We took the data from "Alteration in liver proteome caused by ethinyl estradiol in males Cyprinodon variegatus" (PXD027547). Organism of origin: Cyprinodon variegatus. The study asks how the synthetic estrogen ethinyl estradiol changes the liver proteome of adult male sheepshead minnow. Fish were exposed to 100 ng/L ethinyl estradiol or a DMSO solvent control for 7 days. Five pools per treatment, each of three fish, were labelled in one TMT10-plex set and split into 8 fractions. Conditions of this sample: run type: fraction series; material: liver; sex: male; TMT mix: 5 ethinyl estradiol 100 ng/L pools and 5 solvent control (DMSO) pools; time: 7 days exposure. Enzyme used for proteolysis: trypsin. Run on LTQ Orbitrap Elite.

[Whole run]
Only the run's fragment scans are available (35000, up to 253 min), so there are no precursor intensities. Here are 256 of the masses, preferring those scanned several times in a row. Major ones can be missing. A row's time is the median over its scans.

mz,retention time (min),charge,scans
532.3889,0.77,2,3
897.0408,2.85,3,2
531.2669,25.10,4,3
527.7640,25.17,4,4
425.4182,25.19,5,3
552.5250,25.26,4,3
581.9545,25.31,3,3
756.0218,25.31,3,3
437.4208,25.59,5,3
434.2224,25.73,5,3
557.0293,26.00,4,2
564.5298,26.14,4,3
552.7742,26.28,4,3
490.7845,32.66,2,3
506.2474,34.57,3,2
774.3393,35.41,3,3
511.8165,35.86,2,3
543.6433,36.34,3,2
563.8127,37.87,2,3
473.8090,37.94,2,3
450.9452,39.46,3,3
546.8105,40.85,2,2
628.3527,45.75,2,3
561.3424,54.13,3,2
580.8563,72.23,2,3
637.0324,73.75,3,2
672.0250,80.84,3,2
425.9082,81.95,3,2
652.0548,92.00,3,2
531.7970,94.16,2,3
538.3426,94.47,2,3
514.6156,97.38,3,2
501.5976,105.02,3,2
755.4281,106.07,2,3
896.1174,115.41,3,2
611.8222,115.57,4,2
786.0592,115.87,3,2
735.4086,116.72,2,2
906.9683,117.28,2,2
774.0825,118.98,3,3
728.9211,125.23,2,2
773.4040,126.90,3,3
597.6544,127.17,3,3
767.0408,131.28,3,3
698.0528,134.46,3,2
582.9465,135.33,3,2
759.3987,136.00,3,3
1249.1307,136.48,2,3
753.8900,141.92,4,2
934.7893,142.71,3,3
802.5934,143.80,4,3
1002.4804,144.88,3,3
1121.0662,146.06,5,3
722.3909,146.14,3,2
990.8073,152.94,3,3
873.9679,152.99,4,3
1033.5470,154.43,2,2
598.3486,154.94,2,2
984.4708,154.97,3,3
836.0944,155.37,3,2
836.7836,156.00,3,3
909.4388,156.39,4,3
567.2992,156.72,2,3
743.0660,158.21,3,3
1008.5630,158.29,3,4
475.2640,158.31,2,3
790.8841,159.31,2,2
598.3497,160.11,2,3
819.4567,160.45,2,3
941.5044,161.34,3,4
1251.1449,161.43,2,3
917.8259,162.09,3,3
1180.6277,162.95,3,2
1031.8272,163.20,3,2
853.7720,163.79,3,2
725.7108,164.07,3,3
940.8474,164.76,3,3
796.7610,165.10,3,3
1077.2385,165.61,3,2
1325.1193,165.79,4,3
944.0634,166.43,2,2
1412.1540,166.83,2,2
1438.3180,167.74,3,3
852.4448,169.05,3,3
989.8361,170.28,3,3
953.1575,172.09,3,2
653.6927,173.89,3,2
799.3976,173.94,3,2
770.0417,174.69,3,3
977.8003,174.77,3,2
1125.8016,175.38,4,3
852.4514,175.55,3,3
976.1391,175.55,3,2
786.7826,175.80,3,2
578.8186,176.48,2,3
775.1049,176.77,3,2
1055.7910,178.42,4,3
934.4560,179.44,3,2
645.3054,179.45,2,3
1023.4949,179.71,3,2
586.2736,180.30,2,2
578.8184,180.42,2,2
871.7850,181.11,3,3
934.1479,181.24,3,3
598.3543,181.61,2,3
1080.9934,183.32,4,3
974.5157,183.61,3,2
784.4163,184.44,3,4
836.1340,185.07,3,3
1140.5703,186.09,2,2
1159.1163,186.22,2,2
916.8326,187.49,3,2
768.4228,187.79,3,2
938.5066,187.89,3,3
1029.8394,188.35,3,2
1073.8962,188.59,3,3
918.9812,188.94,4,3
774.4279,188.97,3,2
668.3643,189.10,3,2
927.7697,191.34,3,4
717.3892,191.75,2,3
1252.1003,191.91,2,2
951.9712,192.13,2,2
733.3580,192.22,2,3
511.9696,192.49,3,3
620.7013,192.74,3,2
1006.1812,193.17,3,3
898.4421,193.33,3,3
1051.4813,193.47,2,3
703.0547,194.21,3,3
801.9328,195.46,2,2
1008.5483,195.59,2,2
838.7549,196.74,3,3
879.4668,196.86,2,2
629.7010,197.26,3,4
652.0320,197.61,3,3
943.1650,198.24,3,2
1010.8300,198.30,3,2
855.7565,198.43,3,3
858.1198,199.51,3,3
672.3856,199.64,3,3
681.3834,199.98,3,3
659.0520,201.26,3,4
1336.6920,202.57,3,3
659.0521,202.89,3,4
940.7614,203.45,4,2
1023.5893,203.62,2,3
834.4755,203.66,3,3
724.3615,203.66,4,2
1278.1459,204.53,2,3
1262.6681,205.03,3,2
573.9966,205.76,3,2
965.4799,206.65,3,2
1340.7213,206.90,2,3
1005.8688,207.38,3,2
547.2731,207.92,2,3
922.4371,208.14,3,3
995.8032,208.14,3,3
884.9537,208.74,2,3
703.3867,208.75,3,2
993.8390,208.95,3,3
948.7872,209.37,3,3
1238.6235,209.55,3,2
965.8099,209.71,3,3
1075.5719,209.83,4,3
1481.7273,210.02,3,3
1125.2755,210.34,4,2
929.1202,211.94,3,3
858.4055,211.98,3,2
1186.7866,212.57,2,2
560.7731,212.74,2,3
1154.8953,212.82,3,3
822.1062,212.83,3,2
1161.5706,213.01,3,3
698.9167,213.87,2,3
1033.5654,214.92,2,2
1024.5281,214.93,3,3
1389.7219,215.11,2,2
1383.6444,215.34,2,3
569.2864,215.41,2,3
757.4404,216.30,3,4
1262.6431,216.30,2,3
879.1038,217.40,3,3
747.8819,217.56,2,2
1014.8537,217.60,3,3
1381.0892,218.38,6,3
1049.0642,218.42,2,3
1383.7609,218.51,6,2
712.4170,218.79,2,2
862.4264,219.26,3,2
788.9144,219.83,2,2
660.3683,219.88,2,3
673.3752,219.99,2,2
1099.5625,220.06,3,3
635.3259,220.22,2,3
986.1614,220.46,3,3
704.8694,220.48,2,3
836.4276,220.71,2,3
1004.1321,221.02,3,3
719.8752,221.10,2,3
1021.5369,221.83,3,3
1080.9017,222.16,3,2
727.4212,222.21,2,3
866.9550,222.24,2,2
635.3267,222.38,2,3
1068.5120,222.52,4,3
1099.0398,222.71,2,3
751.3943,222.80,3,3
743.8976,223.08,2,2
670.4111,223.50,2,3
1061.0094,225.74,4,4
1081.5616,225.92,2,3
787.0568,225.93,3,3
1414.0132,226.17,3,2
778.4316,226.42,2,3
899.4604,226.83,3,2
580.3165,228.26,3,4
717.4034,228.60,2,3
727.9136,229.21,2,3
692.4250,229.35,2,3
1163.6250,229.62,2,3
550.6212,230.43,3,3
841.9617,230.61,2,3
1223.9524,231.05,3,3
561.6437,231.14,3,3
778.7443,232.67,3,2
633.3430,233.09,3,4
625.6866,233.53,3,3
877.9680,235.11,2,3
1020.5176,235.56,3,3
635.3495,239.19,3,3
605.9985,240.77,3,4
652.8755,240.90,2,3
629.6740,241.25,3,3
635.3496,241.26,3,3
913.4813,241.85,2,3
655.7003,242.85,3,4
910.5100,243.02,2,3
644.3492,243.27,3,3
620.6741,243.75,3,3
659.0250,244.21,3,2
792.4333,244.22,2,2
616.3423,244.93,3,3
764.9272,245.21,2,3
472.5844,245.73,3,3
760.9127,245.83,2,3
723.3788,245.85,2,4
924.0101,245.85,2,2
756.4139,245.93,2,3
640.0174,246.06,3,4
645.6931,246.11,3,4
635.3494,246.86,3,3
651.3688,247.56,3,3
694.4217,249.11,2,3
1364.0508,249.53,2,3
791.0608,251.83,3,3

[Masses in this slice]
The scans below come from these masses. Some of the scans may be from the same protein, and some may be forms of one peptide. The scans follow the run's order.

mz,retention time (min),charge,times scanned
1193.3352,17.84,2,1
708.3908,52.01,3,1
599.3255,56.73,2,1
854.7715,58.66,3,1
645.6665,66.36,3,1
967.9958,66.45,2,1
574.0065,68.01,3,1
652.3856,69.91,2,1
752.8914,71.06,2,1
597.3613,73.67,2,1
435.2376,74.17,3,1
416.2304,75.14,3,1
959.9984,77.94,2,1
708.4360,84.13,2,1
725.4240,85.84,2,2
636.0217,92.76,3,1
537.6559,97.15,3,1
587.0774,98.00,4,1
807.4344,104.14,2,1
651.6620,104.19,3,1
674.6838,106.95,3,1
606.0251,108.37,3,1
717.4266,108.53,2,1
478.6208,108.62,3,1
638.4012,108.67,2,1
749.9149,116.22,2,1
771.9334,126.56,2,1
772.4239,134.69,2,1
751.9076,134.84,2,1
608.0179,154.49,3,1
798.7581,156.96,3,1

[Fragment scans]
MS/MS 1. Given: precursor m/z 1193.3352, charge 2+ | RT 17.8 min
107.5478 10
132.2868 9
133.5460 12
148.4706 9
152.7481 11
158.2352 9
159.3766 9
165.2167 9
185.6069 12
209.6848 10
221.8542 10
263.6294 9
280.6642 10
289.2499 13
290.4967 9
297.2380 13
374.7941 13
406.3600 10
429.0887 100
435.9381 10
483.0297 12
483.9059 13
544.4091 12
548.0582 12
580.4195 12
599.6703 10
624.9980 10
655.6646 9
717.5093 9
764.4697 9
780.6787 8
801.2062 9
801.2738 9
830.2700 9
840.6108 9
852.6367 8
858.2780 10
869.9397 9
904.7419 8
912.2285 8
Match: no reliable match

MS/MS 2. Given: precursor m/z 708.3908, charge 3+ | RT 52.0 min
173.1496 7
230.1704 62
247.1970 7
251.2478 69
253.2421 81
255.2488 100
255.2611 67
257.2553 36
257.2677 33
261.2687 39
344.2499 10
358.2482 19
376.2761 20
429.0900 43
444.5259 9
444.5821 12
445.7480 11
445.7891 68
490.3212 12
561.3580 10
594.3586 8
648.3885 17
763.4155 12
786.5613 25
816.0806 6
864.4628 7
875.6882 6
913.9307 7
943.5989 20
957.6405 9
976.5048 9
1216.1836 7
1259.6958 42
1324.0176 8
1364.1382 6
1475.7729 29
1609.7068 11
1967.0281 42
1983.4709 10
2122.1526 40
Match: [TMT6plex]-K[TMT6plex]QVEGSGDTDSANK[TMT6plex]
How sure: confident, 99%
Could also be: nothing close
Source protein: Ran-specific GTPase-activating protein (A0A3Q2GFB6)
Assignments: y1 = 376.2761, y2 = 490.3212, y3 = 561.3580, y4 = 648.3885, y5 = 763.4155, y6 = 864.4628, b2(2+) = 358.2482, b4 = 943.5989, b8 = 1259.6958, b10 = 1475.7729, a3 = 786.5613, tag ion = 230.1704

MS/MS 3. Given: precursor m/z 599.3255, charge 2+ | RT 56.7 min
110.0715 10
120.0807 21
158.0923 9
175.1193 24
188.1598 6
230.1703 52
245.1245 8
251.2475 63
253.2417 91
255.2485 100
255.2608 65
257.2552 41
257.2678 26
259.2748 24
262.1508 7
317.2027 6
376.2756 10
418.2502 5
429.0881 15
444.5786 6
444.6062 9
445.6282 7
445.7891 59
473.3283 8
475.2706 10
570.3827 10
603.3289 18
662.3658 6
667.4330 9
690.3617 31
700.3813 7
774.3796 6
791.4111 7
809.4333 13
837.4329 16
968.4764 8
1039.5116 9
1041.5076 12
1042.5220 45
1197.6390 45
Match: [TMT6plex]-STGQSFVSR
How sure: confident, 99%
Could also be: nothing close
Source protein: Solute carrier family 16 member 7 (A0A3Q2CD39)
Assignments: y1 = 175.1193, y2 = 262.1508, b1 = 317.2027, b2 = 418.2502, b3 = 475.2706, b4 = 603.3289, b5 = 690.3617, b6 = 837.4329, y1-17 = 158.0923, y2-17 = 245.1245, a5 = 662.3658, a6 = 809.4333, precursor = 1197.6390, imm. F = 120.0807, tag ion = 230.1703

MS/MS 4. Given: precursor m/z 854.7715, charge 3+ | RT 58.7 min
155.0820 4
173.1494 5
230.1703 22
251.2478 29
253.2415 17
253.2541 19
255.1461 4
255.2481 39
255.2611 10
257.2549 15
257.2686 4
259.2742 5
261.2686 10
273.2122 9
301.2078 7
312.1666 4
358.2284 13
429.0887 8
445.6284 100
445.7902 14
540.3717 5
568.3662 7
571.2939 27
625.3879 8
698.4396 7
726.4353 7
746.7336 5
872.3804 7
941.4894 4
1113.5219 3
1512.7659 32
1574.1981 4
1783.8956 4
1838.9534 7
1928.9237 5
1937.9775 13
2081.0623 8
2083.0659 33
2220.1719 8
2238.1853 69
Match: no peptide assigned

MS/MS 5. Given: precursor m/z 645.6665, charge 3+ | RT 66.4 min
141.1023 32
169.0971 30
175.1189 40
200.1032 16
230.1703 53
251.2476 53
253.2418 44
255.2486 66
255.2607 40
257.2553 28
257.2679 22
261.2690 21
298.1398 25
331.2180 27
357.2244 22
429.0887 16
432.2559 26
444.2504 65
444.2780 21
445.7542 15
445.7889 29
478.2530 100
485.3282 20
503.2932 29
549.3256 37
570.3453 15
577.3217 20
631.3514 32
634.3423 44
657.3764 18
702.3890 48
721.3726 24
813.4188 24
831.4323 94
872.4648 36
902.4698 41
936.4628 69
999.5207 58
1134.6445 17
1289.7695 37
Match: [TMT6plex]-TM[Oxidation]VGSTNPAEAQAGTVR
How sure: confident, 99%
Could also be: nothing close
Source protein: Nucleoside diphosphate kinase (A0A3Q2DTG4)
Assignments: y1 = 175.1189, y4 = 432.2559, y5 = 503.2932, y6 = 631.3514, y7 = 702.3890, y8 = 831.4323, y9 = 902.4698, y10 = 999.5207, b1 = 331.2180, b2 = 478.2530, b3 = 577.3217, b4 = 634.3423, b5 = 721.3726, b7 = 936.4628, y3-18 = 357.2244, y8-18 = 813.4188, b4-64 = 570.3453, b5-64 = 657.3764, b7-64 = 872.4648, a3 = 549.3256, int PA-28 = 141.1023, int PA = 169.0971, int AQ = 200.1032, int PAE = 298.1398, tag ion = 230.1703

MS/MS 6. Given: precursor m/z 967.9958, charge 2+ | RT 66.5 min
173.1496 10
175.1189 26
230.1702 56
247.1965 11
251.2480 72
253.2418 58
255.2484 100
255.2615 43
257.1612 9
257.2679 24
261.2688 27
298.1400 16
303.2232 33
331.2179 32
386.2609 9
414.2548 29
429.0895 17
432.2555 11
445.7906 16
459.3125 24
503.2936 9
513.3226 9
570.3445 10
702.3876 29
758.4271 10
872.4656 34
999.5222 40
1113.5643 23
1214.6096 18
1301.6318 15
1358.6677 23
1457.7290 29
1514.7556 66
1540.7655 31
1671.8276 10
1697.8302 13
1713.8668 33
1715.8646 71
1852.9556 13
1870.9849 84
The same neutral mass as scan 5, in a different charge state and at about the same time. Shared peaks include scan 5's b1, y1, y4, y5, y7 and y10.
Match: [TMT6plex]-TM[Oxidation]VGSTNPAEAQAGTVR
How sure: confident, 99%
Could also be: nothing close
Source protein: Nucleoside diphosphate kinase (A0A3Q2DTG4)
Assignments: y1 = 175.1189, y4 = 432.2555, y5 = 503.2936, y7 = 702.3876, y10 = 999.5222, y11 = 1113.5643, y12 = 1214.6096, y13 = 1301.6318, y14 = 1358.6677, y15 = 1457.7290, b1 = 331.2179, y2-17 = 257.1612, y16-64 = 1540.7655, b2-64 = 414.2548, b3-64 = 513.3226, b4-64 = 570.3445, b6-64 = 758.4271, b7-64 = 872.4656, a1 = 303.2232, int PAE = 298.1400, tag ion = 230.1702

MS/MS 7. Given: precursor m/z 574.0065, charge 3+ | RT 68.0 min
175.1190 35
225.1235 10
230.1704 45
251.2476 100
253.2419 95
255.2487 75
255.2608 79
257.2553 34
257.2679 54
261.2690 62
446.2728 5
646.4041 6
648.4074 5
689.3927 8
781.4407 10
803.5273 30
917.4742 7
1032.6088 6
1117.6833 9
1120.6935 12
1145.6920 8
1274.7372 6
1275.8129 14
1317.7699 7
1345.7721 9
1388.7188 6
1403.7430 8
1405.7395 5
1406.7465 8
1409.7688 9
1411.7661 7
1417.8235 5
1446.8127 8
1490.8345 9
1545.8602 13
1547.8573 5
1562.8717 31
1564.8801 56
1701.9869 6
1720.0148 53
Match: [Acetyl]-SLSDK[TMT6plex]DK[TMT6plex]ATVR
How sure: probable, 90%
Could also be: nothing close
Source protein: Hemoglobin subunit alpha-B-like (A0A3Q2FW46) (or a close relative)
Assignments: y1 = 175.1190, y4 = 446.2728, y5 = 803.5273, y7 = 1275.8129, b6 = 917.4742, b7 = 1274.7372, b8 = 1345.7721, b9 = 1446.8127, b2-18 = 225.1235, a8 = 1317.7699, tag ion = 230.1704

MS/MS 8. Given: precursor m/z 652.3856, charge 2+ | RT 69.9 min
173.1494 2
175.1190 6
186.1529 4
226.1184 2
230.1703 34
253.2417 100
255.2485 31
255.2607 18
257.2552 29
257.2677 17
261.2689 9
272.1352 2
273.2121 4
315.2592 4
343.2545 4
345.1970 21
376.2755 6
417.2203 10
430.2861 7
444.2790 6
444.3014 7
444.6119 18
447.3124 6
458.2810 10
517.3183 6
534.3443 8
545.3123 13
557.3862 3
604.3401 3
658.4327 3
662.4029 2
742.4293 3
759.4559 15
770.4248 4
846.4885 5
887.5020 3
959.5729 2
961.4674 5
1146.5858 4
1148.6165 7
Match: [TMT6plex]-DLSPQSAK[TMT6plex]
How sure: confident, 99%
Could also be: nothing close
Source protein: Hemoglobin subunit alpha-B-like (A0A3Q2FW46) (or a close relative)
Assignments: y1 = 376.2755, y2 = 447.3124, y3 = 534.3443, y4 = 662.4029, y5 = 759.4559, y6 = 846.4885, y7 = 959.5729, b1 = 345.1970, b2 = 458.2810, b3 = 545.3123, b5 = 770.4248, y5-17 = 742.4293, a2 = 430.2861, a3 = 517.3183, tag ion = 230.1703

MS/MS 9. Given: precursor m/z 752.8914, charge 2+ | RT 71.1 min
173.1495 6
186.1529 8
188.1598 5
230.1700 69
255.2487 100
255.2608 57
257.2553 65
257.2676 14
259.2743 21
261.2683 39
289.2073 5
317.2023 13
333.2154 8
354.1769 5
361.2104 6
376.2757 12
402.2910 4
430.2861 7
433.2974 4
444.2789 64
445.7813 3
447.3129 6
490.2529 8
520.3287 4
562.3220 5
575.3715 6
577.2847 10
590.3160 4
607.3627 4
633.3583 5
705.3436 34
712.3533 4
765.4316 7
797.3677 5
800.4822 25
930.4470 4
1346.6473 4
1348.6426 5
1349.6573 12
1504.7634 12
Match: [TMT6plex]-MESYGTSSGK[TMT6plex]
How sure: probable, 90%
Could also be: nothing close
Source protein: Peptidyl-prolyl cis-trans isomerase (A0A3Q2CMC8)
Assignments: y1 = 376.2757, y2 = 433.2974, y3 = 520.3287, y4 = 607.3627, y6 = 765.4316, b1 = 361.2104, b2 = 490.2529, b3 = 577.2847, b5 = 797.3677, a1 = 333.2154, precursor = 1504.7634, tag ion = 230.1700

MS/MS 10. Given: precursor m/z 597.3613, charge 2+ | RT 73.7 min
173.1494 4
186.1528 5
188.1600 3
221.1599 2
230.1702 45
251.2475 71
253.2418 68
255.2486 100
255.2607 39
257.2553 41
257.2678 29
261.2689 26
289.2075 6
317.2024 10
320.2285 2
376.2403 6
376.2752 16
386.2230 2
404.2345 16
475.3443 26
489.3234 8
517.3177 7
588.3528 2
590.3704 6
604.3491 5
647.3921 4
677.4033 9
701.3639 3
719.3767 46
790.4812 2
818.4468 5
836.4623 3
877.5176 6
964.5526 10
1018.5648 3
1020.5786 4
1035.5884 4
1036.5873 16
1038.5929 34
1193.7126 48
Match: [TMT6plex]-SSLSDVK[TMT6plex]
How sure: possible, 45%
Could also be: [TMT6plex]-SSISDVK[TMT6plex], possible, 45%
Source protein: Nucleoside diphosphate kinase (A0A3Q2DTG4)
Assignments, taking the likeliest candidate: y1 = 376.2752, y2 = 475.3443, y3 = 590.3704, y4 = 677.4033, y5 = 790.4812, y6 = 877.5176, b1 = 317.2024, b2 = 404.2345, b3 = 517.3177, b4 = 604.3491, b5 = 719.3767, b6 = 818.4468, b2-18 = 386.2230, b5-18 = 701.3639, a1 = 289.2075, a2 = 376.2403, a3 = 489.3234, precursor-18(2+) = 588.3528, precursor = 1193.7126, tag ion = 230.1702

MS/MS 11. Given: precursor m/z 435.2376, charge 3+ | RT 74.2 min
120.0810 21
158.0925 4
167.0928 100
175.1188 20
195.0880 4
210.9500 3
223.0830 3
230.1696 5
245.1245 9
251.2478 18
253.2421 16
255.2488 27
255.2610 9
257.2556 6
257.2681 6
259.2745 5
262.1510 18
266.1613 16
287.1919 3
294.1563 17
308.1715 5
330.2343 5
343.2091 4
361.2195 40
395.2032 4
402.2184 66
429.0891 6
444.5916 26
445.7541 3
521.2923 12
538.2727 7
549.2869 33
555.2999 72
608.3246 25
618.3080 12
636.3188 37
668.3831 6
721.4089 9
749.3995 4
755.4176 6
Match: [TMT6plex]-GDFSIH[Carbamidomethyl]VSR
How sure: probable, 90%
Could also be: nothing close
Source protein: Nucleoside diphosphate kinase (A0A3Q2DTG4)
Assignments: y1 = 175.1188, y2 = 262.1510, y3 = 361.2195, y4 = 555.2999, y5 = 668.3831, y6 = 755.4176, b1 = 287.1919, b2 = 402.2184, b3 = 549.2869, b4 = 636.3188, b5 = 749.3995, y1-17 = 158.0925, y2-17 = 245.1245, y3-18 = 343.2091, y4-17 = 538.2727, b4-18 = 618.3080, a3 = 521.2923, a4 = 608.3246, a5 = 721.4089, int H[Carbamidomethyl]V-28 = 266.1613, int H[Carbamidomethyl]V = 294.1563, int IH[Carbamidomethyl] = 308.1715, int SIH[Carbamidomethyl] = 395.2032, imm. F = 120.0810, tag ion = 230.1696

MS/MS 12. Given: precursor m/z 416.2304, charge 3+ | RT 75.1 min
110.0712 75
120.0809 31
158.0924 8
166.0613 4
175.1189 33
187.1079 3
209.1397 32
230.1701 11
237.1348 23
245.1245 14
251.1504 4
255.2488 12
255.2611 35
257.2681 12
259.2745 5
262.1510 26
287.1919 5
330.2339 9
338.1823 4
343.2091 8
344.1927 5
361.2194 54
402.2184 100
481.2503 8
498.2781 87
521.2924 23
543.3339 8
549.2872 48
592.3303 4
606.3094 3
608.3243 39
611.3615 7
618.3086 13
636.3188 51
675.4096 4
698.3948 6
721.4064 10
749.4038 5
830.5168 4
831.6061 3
Compared with scan 11, this peptide measures about 57.02 Da lighter. Shared peaks include scan 11's b1, b2, b3, b4, b5, y1, y2 and y3. Shifted by that mass: that scan's y4 to 498.2781, y5 to 611.3615, y6 to 698.3948.
Match: [TMT6plex]-GDFSIHVSR
How sure: confident, 99%
Could also be: nothing close
Source protein: Nucleoside diphosphate kinase (A0A3Q2DTG4)
Assignments: y1 = 175.1189, y2 = 262.1510, y3 = 361.2194, y4 = 498.2781, y5 = 611.3615, y6 = 698.3948, b1 = 287.1919, b2 = 402.2184, b3 = 549.2872, b4 = 636.3188, b5 = 749.4038, y1-17 = 158.0924, y2-17 = 245.1245, y3-18 = 343.2091, y3-17 = 344.1927, y4-17 = 481.2503, b4-18 = 618.3086, a3 = 521.2924, a4 = 608.3243, a5 = 721.4064, int VS = 187.1079, int HV-28 = 209.1397, int HV = 237.1348, int IH = 251.1504, int SIH = 338.1823, imm. H = 110.0712, imm. F = 120.0809, tag ion = 230.1701

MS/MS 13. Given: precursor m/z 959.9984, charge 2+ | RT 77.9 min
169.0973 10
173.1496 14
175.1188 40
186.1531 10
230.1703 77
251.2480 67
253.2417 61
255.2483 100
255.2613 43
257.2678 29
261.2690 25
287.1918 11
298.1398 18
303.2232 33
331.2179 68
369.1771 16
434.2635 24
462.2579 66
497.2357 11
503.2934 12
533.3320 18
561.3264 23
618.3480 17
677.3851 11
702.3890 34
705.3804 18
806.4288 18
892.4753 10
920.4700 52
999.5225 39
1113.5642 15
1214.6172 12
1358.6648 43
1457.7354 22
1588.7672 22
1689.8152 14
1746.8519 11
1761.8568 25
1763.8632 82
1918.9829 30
Compared with scan 6, this peptide measures about 15.99 Da lighter. Shared peaks include scan 6's y1, y5, y7, y10, y11, y12, y14 and y15.
Match: [TMT6plex]-TMVGSTNPAEAQAGTVR
How sure: confident, 99%
Could also be: nothing close
Source protein: Nucleoside diphosphate kinase (A0A3Q2DTG4)
Assignments: y1 = 175.1188, y5 = 503.2934, y7 = 702.3890, y10 = 999.5225, y11 = 1113.5642, y12 = 1214.6172, y14 = 1358.6648, y15 = 1457.7354, y16 = 1588.7672, b1 = 331.2179, b2 = 462.2579, b3 = 561.3264, b4 = 618.3480, b5 = 705.3804, b6 = 806.4288, b7 = 920.4700, a1 = 303.2232, a2 = 434.2635, a3 = 533.3320, a5 = 677.3851, a7 = 892.4753, precursor = 1918.9829, int PA = 169.0973, int PAE = 298.1398, int PAEA = 369.1771, int PAEAQ = 497.2357, tag ion = 230.1703

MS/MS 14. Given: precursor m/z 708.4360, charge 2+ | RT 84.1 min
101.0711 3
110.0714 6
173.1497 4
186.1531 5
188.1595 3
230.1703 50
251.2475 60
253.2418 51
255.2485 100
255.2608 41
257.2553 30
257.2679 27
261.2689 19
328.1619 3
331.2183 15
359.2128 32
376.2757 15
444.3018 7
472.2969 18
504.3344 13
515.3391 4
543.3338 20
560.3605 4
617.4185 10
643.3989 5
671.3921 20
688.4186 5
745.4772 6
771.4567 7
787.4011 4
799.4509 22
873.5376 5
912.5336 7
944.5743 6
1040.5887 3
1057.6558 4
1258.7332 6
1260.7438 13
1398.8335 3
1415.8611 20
Match: [TMT6plex]-ELAQQIQK[TMT6plex]
How sure: possible, 55%
Could also be: [TMT6plex]-ELAQQLQK[TMT6plex], possible, 40%
Source protein: RNA helicase (A0A3Q2EFN2)
Assignments, taking the likeliest candidate: y1 = 376.2757, y2 = 504.3344, y3 = 617.4185, y4 = 745.4772, y5 = 873.5376, y6 = 944.5743, y7 = 1057.6558, b1 = 359.2128, b2 = 472.2969, b3 = 543.3338, b4 = 671.3921, b5 = 799.4509, b6 = 912.5336, b7 = 1040.5887, a1 = 331.2183, a2 = 444.3018, a3 = 515.3391, a4 = 643.3989, a5 = 771.4567, precursor = 1415.8611, int AQQ = 328.1619, imm. Q = 101.0711, tag ion = 230.1703

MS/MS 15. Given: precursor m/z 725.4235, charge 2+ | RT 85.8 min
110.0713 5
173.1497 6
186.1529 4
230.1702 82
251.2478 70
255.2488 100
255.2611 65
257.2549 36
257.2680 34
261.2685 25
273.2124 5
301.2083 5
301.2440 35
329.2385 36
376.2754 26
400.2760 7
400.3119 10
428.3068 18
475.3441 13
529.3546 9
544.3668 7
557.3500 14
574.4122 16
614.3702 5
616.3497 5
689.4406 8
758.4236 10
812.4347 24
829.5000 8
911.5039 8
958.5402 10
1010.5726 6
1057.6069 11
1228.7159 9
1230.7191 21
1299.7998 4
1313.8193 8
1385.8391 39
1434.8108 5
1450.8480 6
Match: [TMT6plex]-VVEGM[Oxidation]DVVK[TMT6plex]
How sure: confident, 99%
Could also be: nothing close
Source protein: Peptidyl-prolyl cis-trans isomerase (A0A3Q2CMC8)
Assignments: y1 = 376.2754, y2 = 475.3441, y3 = 574.4122, y4 = 689.4406, b1 = 329.2385, b2 = 428.3068, b3 = 557.3500, b4 = 614.3702, y6-64 = 829.5000, y7-64 = 958.5402, y8-64 = 1057.6069, b6-64 = 812.4347, b7-64 = 911.5039, b8-64 = 1010.5726, a1 = 301.2440, a2 = 400.3119, a3 = 529.3546, tag ion = 230.1702

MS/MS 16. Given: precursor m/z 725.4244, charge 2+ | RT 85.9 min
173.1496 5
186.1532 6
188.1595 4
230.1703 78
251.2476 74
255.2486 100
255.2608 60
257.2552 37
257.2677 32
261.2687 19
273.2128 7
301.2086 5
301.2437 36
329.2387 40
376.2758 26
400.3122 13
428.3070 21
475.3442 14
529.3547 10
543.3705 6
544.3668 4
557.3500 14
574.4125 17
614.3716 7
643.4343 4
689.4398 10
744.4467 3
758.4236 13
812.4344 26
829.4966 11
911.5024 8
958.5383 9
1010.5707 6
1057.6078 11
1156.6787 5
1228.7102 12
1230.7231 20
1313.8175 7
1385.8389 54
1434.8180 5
The same precursor as scan 15 and at about the same time. The peaks in common include that scan's b1, b2, b3, b4, y1, y2, y3 and y4.
Match: [TMT6plex]-VVEGM[Oxidation]DVVK[TMT6plex]
How sure: confident, 99%
Could also be: nothing close
Source protein: Peptidyl-prolyl cis-trans isomerase (A0A3Q2CMC8)
Assignments: y1 = 376.2758, y2 = 475.3442, y3 = 574.4125, y4 = 689.4398, b1 = 329.2387, b2 = 428.3070, b3 = 557.3500, b4 = 614.3716, y6-64 = 829.4966, y7-64 = 958.5383, y8-64 = 1057.6078, b6-64 = 812.4344, b7-64 = 911.5024, b8-64 = 1010.5707, a1 = 301.2437, a2 = 400.3122, a3 = 529.3547, tag ion = 230.1703

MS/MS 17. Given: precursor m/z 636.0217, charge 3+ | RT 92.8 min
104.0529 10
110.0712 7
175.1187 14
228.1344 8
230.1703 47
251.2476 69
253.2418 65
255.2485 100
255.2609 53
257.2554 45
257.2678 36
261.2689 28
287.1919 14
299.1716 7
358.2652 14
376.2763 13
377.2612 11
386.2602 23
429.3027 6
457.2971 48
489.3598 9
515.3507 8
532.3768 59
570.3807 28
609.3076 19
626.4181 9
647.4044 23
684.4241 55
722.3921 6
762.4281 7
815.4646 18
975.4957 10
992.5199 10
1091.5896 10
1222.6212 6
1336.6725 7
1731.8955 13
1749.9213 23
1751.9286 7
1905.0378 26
Match: [TMT6plex]-GVAINMVTEDDK[TMT6plex]R
How sure: confident, 99%
Could also be: nothing close
Source protein: RNA helicase (A0A3Q2EFN2)
Assignments: y1 = 175.1187, y2 = 532.3768, y3 = 647.4044, y4 = 762.4281, y6 = 992.5199, y7 = 1091.5896, y8 = 1222.6212, y9 = 1336.6725, b1 = 287.1919, b2 = 386.2602, b3 = 457.2971, b4 = 570.3807, b5 = 684.4241, b6 = 815.4646, y2-17 = 515.3507, y6-17 = 975.4957, a2 = 358.2652, a3 = 429.3027, int AIN = 299.1716, imm. M = 104.0529, tag ion = 230.1703

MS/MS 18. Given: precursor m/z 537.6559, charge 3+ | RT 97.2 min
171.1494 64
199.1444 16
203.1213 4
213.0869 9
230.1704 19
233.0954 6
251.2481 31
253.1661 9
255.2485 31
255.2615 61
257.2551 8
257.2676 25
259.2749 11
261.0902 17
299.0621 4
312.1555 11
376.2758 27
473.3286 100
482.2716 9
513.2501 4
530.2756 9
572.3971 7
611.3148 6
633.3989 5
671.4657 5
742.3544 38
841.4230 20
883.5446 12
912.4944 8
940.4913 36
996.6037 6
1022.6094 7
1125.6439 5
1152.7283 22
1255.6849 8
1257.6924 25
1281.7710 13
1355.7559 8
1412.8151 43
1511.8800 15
Match: VVMELRPDVVPK[TMT6plex]
How sure: confident, 99%
Could also be: nothing close
Source protein: Peptidyl-prolyl cis-trans isomerase (A0A3Q2CMC8)
Assignments: y1 = 376.2758, y2 = 473.3286, y3 = 572.3971, y4 = 671.4657, y6 = 883.5446, y8 = 1152.7283, y9 = 1281.7710, y10 = 1412.8151, y11 = 1511.8800, b2 = 199.1444, b8 = 940.4913, a2 = 171.1494, a8 = 912.4944, int PD = 213.0869, int ME-28 = 233.0954, int ME = 261.0902, int PDV = 312.1555, int LRPD = 482.2716, int MELR = 530.2756, tag ion = 230.1704

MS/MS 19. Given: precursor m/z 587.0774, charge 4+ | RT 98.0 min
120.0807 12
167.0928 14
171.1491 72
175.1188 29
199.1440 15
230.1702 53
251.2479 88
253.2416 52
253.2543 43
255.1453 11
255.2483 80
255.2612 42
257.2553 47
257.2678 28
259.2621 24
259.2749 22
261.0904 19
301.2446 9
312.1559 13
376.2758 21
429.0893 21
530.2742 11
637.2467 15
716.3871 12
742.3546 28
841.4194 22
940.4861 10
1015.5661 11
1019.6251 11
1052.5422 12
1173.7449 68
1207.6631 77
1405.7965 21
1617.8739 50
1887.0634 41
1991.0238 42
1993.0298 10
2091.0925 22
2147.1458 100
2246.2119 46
Relative to scan 18, this peptide measures about 734.33 Da heavier. Shared peaks include scan 18's b2 and b8. Shifted by that mass: that scan's y2 to 1207.6631 (y8 here), y4 to 1405.7965 (y10 here), y6 to 1617.8739 (y12 here), y8 to 1887.0634 (y14 here), y10 to 2147.1458 (y16 here).
Match: VVMELRPDVVPK[TMT6plex]TSENFR
How sure: likely, 65%
Could also be: nothing close
Source protein: Peptidyl-prolyl cis-trans isomerase (A0A3Q2CMC8), if the peptide is right
Assignments: y1 = 175.1188, y8 = 1207.6631, y10 = 1405.7965, y12 = 1617.8739, y14 = 1887.0634, y16 = 2147.1458, y16(3+) = 716.3871, y17 = 2246.2119, b2 = 199.1440, b8 = 940.4861, a2 = 171.1491, int PDV = 312.1559, int MELR = 530.2742, imm. F = 120.0807, tag ion = 230.1702

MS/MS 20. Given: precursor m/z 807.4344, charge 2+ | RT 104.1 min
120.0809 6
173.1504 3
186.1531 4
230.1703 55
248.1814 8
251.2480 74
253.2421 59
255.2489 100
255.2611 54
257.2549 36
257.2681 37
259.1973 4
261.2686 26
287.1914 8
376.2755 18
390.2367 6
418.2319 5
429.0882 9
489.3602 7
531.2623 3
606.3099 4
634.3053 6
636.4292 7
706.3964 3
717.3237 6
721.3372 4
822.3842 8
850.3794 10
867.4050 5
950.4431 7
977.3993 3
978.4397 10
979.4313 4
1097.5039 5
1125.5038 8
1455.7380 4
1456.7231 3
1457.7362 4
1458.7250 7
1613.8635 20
Match: [TMT6plex]-GMSESEQFLK[TMT6plex]
How sure: confident, 99%
Could also be: nothing close
Source protein: Methionine aminopeptidase (A0A3Q2G0B5)
Assignments: y1 = 376.2755, y2 = 489.3602, y3 = 636.4292, b1 = 287.1914, b2 = 418.2319, b4 = 634.3053, b5 = 721.3372, b6 = 850.3794, b7 = 978.4397, b8 = 1125.5038, a1 = 259.1973, a2 = 390.2367, a4 = 606.3099, a6 = 822.3842, a7 = 950.4431, precursor = 1613.8635, imm. F = 120.0809, tag ion = 230.1703

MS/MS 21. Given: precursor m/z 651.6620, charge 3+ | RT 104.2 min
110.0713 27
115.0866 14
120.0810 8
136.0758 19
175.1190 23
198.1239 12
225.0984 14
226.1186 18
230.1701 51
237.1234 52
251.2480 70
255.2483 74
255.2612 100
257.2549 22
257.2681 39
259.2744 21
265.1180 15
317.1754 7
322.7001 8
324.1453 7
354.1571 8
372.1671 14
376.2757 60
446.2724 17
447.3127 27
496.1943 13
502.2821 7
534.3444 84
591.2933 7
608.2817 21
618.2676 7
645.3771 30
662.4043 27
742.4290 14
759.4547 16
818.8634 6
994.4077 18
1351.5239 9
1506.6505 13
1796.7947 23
Against scan 8, this peptide measures about 649.21 Da heavier. Recurring here: that scan's y1, y2, y3, y4 and y5. Moved by the same mass: that scan's b1 to 994.4077 (b8 here).
Match: TYFSHWGDLSPQSAK[TMT6plex]
How sure: confident, 99%
Could also be: nothing close
Source protein: Hemoglobin subunit alpha-B-like (A0A3Q2FW46) (or a close relative)
Assignments: y1 = 376.2757, y2 = 447.3127, y3 = 534.3444, y4 = 662.4043, y5 = 759.4547, b2 = 265.1180, b8 = 994.4077, b13 = 1506.6505, y4-17 = 645.3771, y4-18(2+) = 322.7001, y5-17 = 742.4290, b5-18 = 618.2676, a2 = 237.1234, int PQ-28 = 198.1239, int SH = 225.0984, int PQ = 226.1186, int HW = 324.1453, int FSH-18 = 354.1571, int FSH = 372.1671, int HWGD = 496.1943, imm. H = 110.0713, imm. F = 120.0810, imm. Y = 136.0758, tag ion = 230.1701

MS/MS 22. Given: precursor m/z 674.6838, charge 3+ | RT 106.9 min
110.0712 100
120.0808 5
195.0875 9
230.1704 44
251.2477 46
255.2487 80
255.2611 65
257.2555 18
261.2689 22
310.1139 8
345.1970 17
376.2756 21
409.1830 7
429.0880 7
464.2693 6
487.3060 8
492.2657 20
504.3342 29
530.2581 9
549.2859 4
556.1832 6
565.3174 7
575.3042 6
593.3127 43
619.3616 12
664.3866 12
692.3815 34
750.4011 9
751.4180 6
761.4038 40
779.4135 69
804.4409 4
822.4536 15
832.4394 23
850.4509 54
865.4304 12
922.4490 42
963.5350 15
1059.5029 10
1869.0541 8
Match: [TMT6plex]-DFTVSALHGDMDQK[TMT6plex]
How sure: confident, 99%
Could also be: nothing close
Source protein: RNA helicase (A0A3Q2EFN2)
Assignments: y1 = 376.2756, y2 = 504.3342, y3 = 619.3616, y4 = 750.4011, y5 = 865.4304, y6 = 922.4490, y7 = 1059.5029, y7(2+) = 530.2581, b1 = 345.1970, b2 = 492.2657, b3 = 593.3127, b4 = 692.3815, b5 = 779.4135, b6 = 850.4509, b7 = 963.5350, y2-17 = 487.3060, b3-18 = 575.3042, b5-18 = 761.4038, b6-18 = 832.4394, a2 = 464.2693, a3 = 565.3174, a4 = 664.3866, a5 = 751.4180, a6 = 822.4536, int HG = 195.0875, int HGD = 310.1139, imm. H = 110.0712, imm. F = 120.0808, tag ion = 230.1704

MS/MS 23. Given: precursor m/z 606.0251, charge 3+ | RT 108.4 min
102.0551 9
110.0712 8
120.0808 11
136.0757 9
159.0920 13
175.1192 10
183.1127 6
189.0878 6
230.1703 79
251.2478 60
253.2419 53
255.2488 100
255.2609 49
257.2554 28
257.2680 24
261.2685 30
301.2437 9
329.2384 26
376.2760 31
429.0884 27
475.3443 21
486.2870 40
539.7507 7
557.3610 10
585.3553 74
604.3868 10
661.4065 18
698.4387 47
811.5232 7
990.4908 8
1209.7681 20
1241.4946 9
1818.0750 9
Match: [TMT6plex]-AANVLLSEQGEVK[TMT6plex]
How sure: confident, 99%
Could also be: nothing close
Source protein: Serine/threonine-protein kinase 24 (A0A3Q2CA90)
Assignments: y1 = 376.2760, y2 = 475.3443, y3 = 604.3868, y4 = 661.4065, b3 = 486.2870, b4 = 585.3553, b5 = 698.4387, b6 = 811.5232, a4 = 557.3610, imm. E = 102.0551, tag ion = 230.1703

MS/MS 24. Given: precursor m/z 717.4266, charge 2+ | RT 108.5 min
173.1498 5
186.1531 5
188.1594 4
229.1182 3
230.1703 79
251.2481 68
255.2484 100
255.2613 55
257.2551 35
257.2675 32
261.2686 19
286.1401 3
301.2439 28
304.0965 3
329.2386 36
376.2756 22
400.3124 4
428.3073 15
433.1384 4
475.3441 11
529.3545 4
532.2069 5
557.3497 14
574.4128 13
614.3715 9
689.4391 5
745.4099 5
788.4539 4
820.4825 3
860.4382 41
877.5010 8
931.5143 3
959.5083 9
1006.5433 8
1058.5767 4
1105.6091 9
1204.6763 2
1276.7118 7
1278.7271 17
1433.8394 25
Against scan 15, the neutral mass is about 15.99 Da lighter. The peaks in common include scan 15's b1, b2, b3, b4, y1, y2, y3 and y4.
Match: [TMT6plex]-VVEGMDVVK[TMT6plex]
How sure: confident, 99%
Could also be: nothing close
Source protein: Peptidyl-prolyl cis-trans isomerase (A0A3Q2CMC8)
Assignments: y1 = 376.2756, y2 = 475.3441, y3 = 574.4128, y4 = 689.4391, y5 = 820.4825, y6 = 877.5010, y7 = 1006.5433, y8 = 1105.6091, b1 = 329.2386, b2 = 428.3073, b3 = 557.3497, b4 = 614.3715, b5 = 745.4099, b6 = 860.4382, b7 = 959.5083, b8 = 1058.5767, a1 = 301.2439, a2 = 400.3124, a3 = 529.3545, a7 = 931.5143, precursor = 1433.8394, int VEG = 286.1401, int GMD = 304.0965, int EGMD = 433.1384, tag ion = 230.1703

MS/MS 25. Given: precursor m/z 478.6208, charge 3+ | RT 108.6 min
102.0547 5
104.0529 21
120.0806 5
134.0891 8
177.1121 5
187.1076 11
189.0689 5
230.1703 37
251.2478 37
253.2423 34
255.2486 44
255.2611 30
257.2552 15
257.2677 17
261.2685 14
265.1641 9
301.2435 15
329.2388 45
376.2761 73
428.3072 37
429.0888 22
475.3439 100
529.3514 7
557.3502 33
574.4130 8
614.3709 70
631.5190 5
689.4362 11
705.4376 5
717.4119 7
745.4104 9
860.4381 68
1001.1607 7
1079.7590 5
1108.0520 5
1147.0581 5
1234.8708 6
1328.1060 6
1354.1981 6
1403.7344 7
The same neutral mass as scan 24, at another charge and at about the same time. Shared peaks include that scan's b3, b4, b5, b6, y1, y2, y3 and y4.
Match: [TMT6plex]-VVEGMDVVK[TMT6plex]
How sure: confident, 99%
Could also be: nothing close
Source protein: Peptidyl-prolyl cis-trans isomerase (A0A3Q2CMC8)
Assignments: y1 = 376.2761, y2 = 475.3439, y3 = 574.4130, y4 = 689.4362, b1 = 329.2388, b2 = 428.3072, b3 = 557.3502, b4 = 614.3709, b5 = 745.4104, b6 = 860.4381, a1 = 301.2435, a3 = 529.3514, a5 = 717.4119, int GM = 189.0689, imm. E = 102.0547, imm. M = 104.0529, tag ion = 230.1703

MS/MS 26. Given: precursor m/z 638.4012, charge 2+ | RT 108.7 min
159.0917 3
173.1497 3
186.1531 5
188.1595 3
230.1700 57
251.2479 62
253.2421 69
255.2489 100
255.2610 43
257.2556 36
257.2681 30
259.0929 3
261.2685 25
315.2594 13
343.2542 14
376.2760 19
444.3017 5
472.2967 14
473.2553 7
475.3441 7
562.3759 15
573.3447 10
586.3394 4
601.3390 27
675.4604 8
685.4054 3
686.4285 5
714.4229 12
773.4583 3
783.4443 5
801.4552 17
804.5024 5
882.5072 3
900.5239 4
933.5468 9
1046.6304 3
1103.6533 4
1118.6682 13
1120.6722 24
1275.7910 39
Match: [TMT6plex]-LEELSVK[TMT6plex]
How sure: confident, 99%
Could also be: nothing close
Source protein: Ran-specific GTPase-activating protein (A0A3Q2GFB6)
Assignments: y1 = 376.2760, y2 = 475.3441, y3 = 562.3759, y4 = 675.4604, y5 = 804.5024, y6 = 933.5468, b1 = 343.2542, b2 = 472.2967, b3 = 601.3390, b4 = 714.4229, b5 = 801.4552, b6 = 900.5239, b5-18 = 783.4443, b6-18 = 882.5072, a1 = 315.2594, a2 = 444.3017, a3 = 573.3447, a4 = 686.4285, a5 = 773.4583, precursor = 1275.7910, tag ion = 230.1700

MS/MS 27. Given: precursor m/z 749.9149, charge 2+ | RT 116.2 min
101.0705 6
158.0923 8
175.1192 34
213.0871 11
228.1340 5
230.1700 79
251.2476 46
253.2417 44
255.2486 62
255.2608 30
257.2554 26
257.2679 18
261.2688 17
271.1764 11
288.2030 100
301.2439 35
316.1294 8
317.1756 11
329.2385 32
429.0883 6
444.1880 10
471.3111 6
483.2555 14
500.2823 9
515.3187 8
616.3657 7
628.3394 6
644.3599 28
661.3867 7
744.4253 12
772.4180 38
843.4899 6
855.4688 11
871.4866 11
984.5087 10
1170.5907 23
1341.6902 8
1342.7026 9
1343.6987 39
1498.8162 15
Match: [TMT6plex]-VWEQVQPDLR
How sure: confident, 99%
Could also be: nothing close
Source protein: Aminoacyl tRNA synthetase complex interacting multifunctional protein 1a (A0A3Q2FDV9)
Assignments: y1 = 175.1192, y2 = 288.2030, y4 = 500.2823, y5 = 628.3394, y7 = 855.4688, y8 = 984.5087, y9 = 1170.5907, b1 = 329.2385, b2 = 515.3187, b3 = 644.3599, b4 = 772.4180, b5 = 871.4866, y1-17 = 158.0923, y2-17 = 271.1764, y4-17 = 483.2555, a1 = 301.2439, a3 = 616.3657, a4 = 744.4253, a5 = 843.4899, precursor = 1498.8162, int PD = 213.0871, int QV = 228.1340, int WE = 316.1294, int WEQ = 444.1880, imm. Q = 101.0705, tag ion = 230.1700

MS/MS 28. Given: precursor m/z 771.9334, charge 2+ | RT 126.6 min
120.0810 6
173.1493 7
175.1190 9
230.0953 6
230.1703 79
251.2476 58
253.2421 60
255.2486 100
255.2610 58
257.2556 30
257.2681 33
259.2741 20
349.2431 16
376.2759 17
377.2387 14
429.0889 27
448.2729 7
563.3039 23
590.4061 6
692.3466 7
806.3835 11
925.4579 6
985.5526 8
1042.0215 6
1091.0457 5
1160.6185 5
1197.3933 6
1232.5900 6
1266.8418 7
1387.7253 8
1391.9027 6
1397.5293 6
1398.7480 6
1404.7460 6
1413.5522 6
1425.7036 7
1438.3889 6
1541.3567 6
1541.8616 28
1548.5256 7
Match: [TMT6plex]-FADENFTLK[TMT6plex]
How sure: probable, 90%
Could also be: nothing close
Source protein: Peptidyl-prolyl cis-trans isomerase (A0A3Q2CMC8)
Assignments: y1 = 376.2759, y3 = 590.4061, b1 = 377.2387, b2 = 448.2729, b3 = 563.3039, b4 = 692.3466, b5 = 806.3835, a1 = 349.2431, imm. F = 120.0810, tag ion = 230.1703

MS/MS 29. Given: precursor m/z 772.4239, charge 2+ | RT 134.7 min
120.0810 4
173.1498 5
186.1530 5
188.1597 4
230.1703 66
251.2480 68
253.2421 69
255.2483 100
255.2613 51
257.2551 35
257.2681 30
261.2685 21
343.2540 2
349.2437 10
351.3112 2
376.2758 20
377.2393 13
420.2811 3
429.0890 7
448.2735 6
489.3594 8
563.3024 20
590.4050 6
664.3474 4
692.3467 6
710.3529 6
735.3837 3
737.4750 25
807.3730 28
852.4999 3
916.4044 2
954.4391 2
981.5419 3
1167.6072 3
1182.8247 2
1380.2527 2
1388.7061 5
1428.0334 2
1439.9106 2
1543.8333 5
Against scan 28, the neutral mass is about 0.98 Da heavier. Shared peaks include that scan's b1, b2, b3, b4, y1 and y3. Moved by the same mass: that scan's b5 to 807.3730.
Match: [TMT6plex]-FADEN[Deamidated]FTLK[TMT6plex]
How sure: confident, 99%
Could also be: nothing close
Source protein: Peptidyl-prolyl cis-trans isomerase (A0A3Q2CMC8)
Assignments: y1 = 376.2758, y2 = 489.3594, y3 = 590.4050, y4 = 737.4750, y5 = 852.4999, y6 = 981.5419, y8 = 1167.6072, b1 = 377.2393, b2 = 448.2735, b3 = 563.3024, b4 = 692.3467, b5 = 807.3730, b6 = 954.4391, a1 = 349.2437, a2 = 420.2811, a4 = 664.3474, precursor = 1543.8333, imm. F = 120.0810, tag ion = 230.1703

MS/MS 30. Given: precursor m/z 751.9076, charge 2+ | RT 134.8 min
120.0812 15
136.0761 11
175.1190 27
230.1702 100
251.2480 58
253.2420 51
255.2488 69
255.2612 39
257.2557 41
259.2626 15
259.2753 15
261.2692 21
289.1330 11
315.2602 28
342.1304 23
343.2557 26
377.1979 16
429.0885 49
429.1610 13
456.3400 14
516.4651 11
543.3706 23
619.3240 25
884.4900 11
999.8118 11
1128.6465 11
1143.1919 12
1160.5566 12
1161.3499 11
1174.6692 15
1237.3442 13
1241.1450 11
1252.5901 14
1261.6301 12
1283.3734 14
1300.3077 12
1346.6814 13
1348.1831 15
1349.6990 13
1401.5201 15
Match: [TMT6plex]-ILSPEDIEAMR
How sure: probable, 85%
Could also be: nothing close
Source protein: Methionine aminopeptidase (A0A3Q2G0B5)
Assignments: y1 = 175.1190, y3 = 377.1979, y5 = 619.3240, y10 = 1160.5566, b1 = 343.2557, b2 = 456.3400, b3 = 543.3706, b6 = 884.4900, y2-17 = 289.1330, a1 = 315.2602, int PED = 342.1304, int SPED = 429.1610, tag ion = 230.1702

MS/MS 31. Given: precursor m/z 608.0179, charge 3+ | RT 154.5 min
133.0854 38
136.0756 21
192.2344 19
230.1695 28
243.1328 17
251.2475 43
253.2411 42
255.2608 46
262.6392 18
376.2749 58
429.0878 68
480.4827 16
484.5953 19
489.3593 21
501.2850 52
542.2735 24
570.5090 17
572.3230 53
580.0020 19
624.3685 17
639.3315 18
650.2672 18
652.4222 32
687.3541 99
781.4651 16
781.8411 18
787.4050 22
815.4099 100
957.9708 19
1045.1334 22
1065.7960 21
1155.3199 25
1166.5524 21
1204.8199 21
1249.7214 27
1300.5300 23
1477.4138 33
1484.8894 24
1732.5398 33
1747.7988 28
Match: [TMT6plex]-AAEADQIIEYLK[TMT6plex]
How sure: confident, 99%
Could also be: nothing close
Source protein: Aminoacyl tRNA synthetase complex interacting multifunctional protein 1a (A0A3Q2FDV9)
Assignments: y1 = 376.2749, y2 = 489.3593, y3 = 652.4222, y4 = 781.4651, b3 = 501.2850, b4 = 572.3230, b5 = 687.3541, b6 = 815.4099, imm. Y = 136.0756, tag ion = 230.1695

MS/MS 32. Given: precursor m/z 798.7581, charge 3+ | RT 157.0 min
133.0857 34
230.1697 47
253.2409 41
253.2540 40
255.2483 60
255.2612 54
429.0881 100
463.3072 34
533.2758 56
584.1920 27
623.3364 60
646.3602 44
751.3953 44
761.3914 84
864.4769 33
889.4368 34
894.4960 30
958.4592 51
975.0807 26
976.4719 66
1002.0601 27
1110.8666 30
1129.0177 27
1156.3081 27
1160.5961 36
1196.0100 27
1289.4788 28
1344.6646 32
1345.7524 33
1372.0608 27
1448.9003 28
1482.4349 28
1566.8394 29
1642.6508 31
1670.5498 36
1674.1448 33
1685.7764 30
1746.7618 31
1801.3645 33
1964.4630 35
Match: [TMT6plex]-STDLDQSLAQELLQC[Carbamidomethyl]SK[TMT6plex]
How sure: confident, 99%
Could also be: nothing close
Source protein: Uridine phosphorylase (A0A3Q2CTQ7)
Assignments: y2 = 463.3072, y3 = 623.3364, y4 = 751.3953, y5 = 864.4769, b3 = 533.2758, b4 = 646.3602, b5 = 761.3914, b6 = 889.4368, b7 = 976.4719, b9 = 1160.5961, b7-18 = 958.4592, tag ion = 230.1697

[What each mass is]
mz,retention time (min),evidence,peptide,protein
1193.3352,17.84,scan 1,not assigned,-
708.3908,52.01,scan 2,[TMT6plex]-K[TMT6plex]QVEGSGDTDSANK[TMT6plex],Ran-specific GTPase-activating protein (A0A3Q2GFB6)
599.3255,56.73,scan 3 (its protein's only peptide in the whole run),[TMT6plex]-STGQSFVSR,Solute carrier family 16 member 7 (A0A3Q2CD39) (rests on one peptide)
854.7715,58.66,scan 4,not assigned,-
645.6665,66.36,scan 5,[TMT6plex]-TM[Oxidation]VGSTNPAEAQAGTVR,Nucleoside diphosphate kinase (A0A3Q2DTG4)
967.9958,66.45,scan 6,[TMT6plex]-TM[Oxidation]VGSTNPAEAQAGTVR,Nucleoside diphosphate kinase (A0A3Q2DTG4)
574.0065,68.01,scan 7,[Acetyl]-SLSDK[TMT6plex]DK[TMT6plex]ATVR,Hemoglobin subunit alpha-B-like (A0A3Q2FW46) (or a close relative)
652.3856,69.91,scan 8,[TMT6plex]-DLSPQSAK[TMT6plex],Hemoglobin subunit alpha-B-like (A0A3Q2FW46) (or a close relative)
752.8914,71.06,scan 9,[TMT6plex]-MESYGTSSGK[TMT6plex],Peptidyl-prolyl cis-trans isomerase (A0A3Q2CMC8)
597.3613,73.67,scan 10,[TMT6plex]-SSLSDVK[TMT6plex] (I or L uncertain),Nucleoside diphosphate kinase (A0A3Q2DTG4)
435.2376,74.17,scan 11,[TMT6plex]-GDFSIH[Carbamidomethyl]VSR,Nucleoside diphosphate kinase (A0A3Q2DTG4)
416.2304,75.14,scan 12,[TMT6plex]-GDFSIHVSR,Nucleoside diphosphate kinase (A0A3Q2DTG4)
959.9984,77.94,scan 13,[TMT6plex]-TMVGSTNPAEAQAGTVR,Nucleoside diphosphate kinase (A0A3Q2DTG4)
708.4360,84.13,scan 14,[TMT6plex]-ELAQQIQK[TMT6plex] (I or L uncertain),RNA helicase (A0A3Q2EFN2)
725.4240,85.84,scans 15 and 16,[TMT6plex]-VVEGM[Oxidation]DVVK[TMT6plex],Peptidyl-prolyl cis-trans isomerase (A0A3Q2CMC8)
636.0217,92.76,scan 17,[TMT6plex]-GVAINMVTEDDK[TMT6plex]R,RNA helicase (A0A3Q2EFN2)
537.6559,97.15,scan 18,VVMELRPDVVPK[TMT6plex],Peptidyl-prolyl cis-trans isomerase (A0A3Q2CMC8)
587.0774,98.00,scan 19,VVMELRPDVVPK[TMT6plex]TSENFR (uncertain),"Peptidyl-prolyl cis-trans isomerase (A0A3Q2CMC8), if the peptide is right"
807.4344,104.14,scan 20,[TMT6plex]-GMSESEQFLK[TMT6plex],Methionine aminopeptidase (A0A3Q2G0B5)
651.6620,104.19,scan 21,TYFSHWGDLSPQSAK[TMT6plex],Hemoglobin subunit alpha-B-like (A0A3Q2FW46) (or a close relative)
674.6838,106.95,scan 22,[TMT6plex]-DFTVSALHGDMDQK[TMT6plex],RNA helicase (A0A3Q2EFN2)
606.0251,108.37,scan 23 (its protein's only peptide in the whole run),[TMT6plex]-AANVLLSEQGEVK[TMT6plex],Serine/threonine-protein kinase 24 (A0A3Q2CA90) (rests on one peptide)
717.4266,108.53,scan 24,[TMT6plex]-VVEGMDVVK[TMT6plex],Peptidyl-prolyl cis-trans isomerase (A0A3Q2CMC8)
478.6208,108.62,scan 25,[TMT6plex]-VVEGMDVVK[TMT6plex],Peptidyl-prolyl cis-trans isomerase (A0A3Q2CMC8)
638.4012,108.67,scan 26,[TMT6plex]-LEELSVK[TMT6plex],Ran-specific GTPase-activating protein (A0A3Q2GFB6)
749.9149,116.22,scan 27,[TMT6plex]-VWEQVQPDLR,Aminoacyl tRNA synthetase complex interacting multifunctional protein 1a (A0A3Q2FDV9)
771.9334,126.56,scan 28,[TMT6plex]-FADENFTLK[TMT6plex],Peptidyl-prolyl cis-trans isomerase (A0A3Q2CMC8)
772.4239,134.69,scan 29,[TMT6plex]-FADEN[Deamidated]FTLK[TMT6plex],Peptidyl-prolyl cis-trans isomerase (A0A3Q2CMC8)
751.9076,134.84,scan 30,[TMT6plex]-ILSPEDIEAMR,Methionine aminopeptidase (A0A3Q2G0B5)
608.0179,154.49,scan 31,[TMT6plex]-AAEADQIIEYLK[TMT6plex],Aminoacyl tRNA synthetase complex interacting multifunctional protein 1a (A0A3Q2FDV9)
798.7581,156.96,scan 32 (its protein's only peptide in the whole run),[TMT6plex]-STDLDQSLAQELLQC[Carbamidomethyl]SK[TMT6plex],Uridine phosphorylase (A0A3Q2CTQ7) (rests on one peptide)

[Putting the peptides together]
- Scans 2 and 26: 2 peptides of Ran-specific GTPase-activating protein (A0A3Q2GFB6). These scans cover residues 163-176 and 181-187 of its 218 residues.
- Scans 5, 6, 10, 11, 12 and 13: 3 peptides of Nucleoside diphosphate kinase (A0A3Q2DTG4). These scans cover residues 42-48 and 133-158 of its 197 residues.
- Scans 7, 8 and 21: 3 peptides of Hemoglobin subunit alpha-B-like (A0A3Q2FW46). These scans cover residues 2-12 and 42-56 of its 143 residues.
- Scans 9, 15, 16, 18, 24, 25, 28 and 29: 4 peptides of Peptidyl-prolyl cis-trans isomerase (A0A3Q2CMC8). These scans cover residues 20-31, 83-91, 132-140 and 142-151 of its 164 residues. Scan 19 may belong here too.
- Scans 14, 17 and 22: 3 peptides of RNA helicase (A0A3Q2EFN2). These scans cover residues 109-116, 294-307 and 368-380 of its 404 residues.
- Scans 20 and 30: 2 peptides of Methionine aminopeptidase (A0A3Q2G0B5). These scans cover residues 114-123 and 130-140 of its 387 residues.
- Scans 27 and 31: 2 peptides of Aminoacyl tRNA synthetase complex interacting multifunctional protein 1a (A0A3Q2FDV9). These scans cover residues 23-34 and 275-284 of its 317 residues.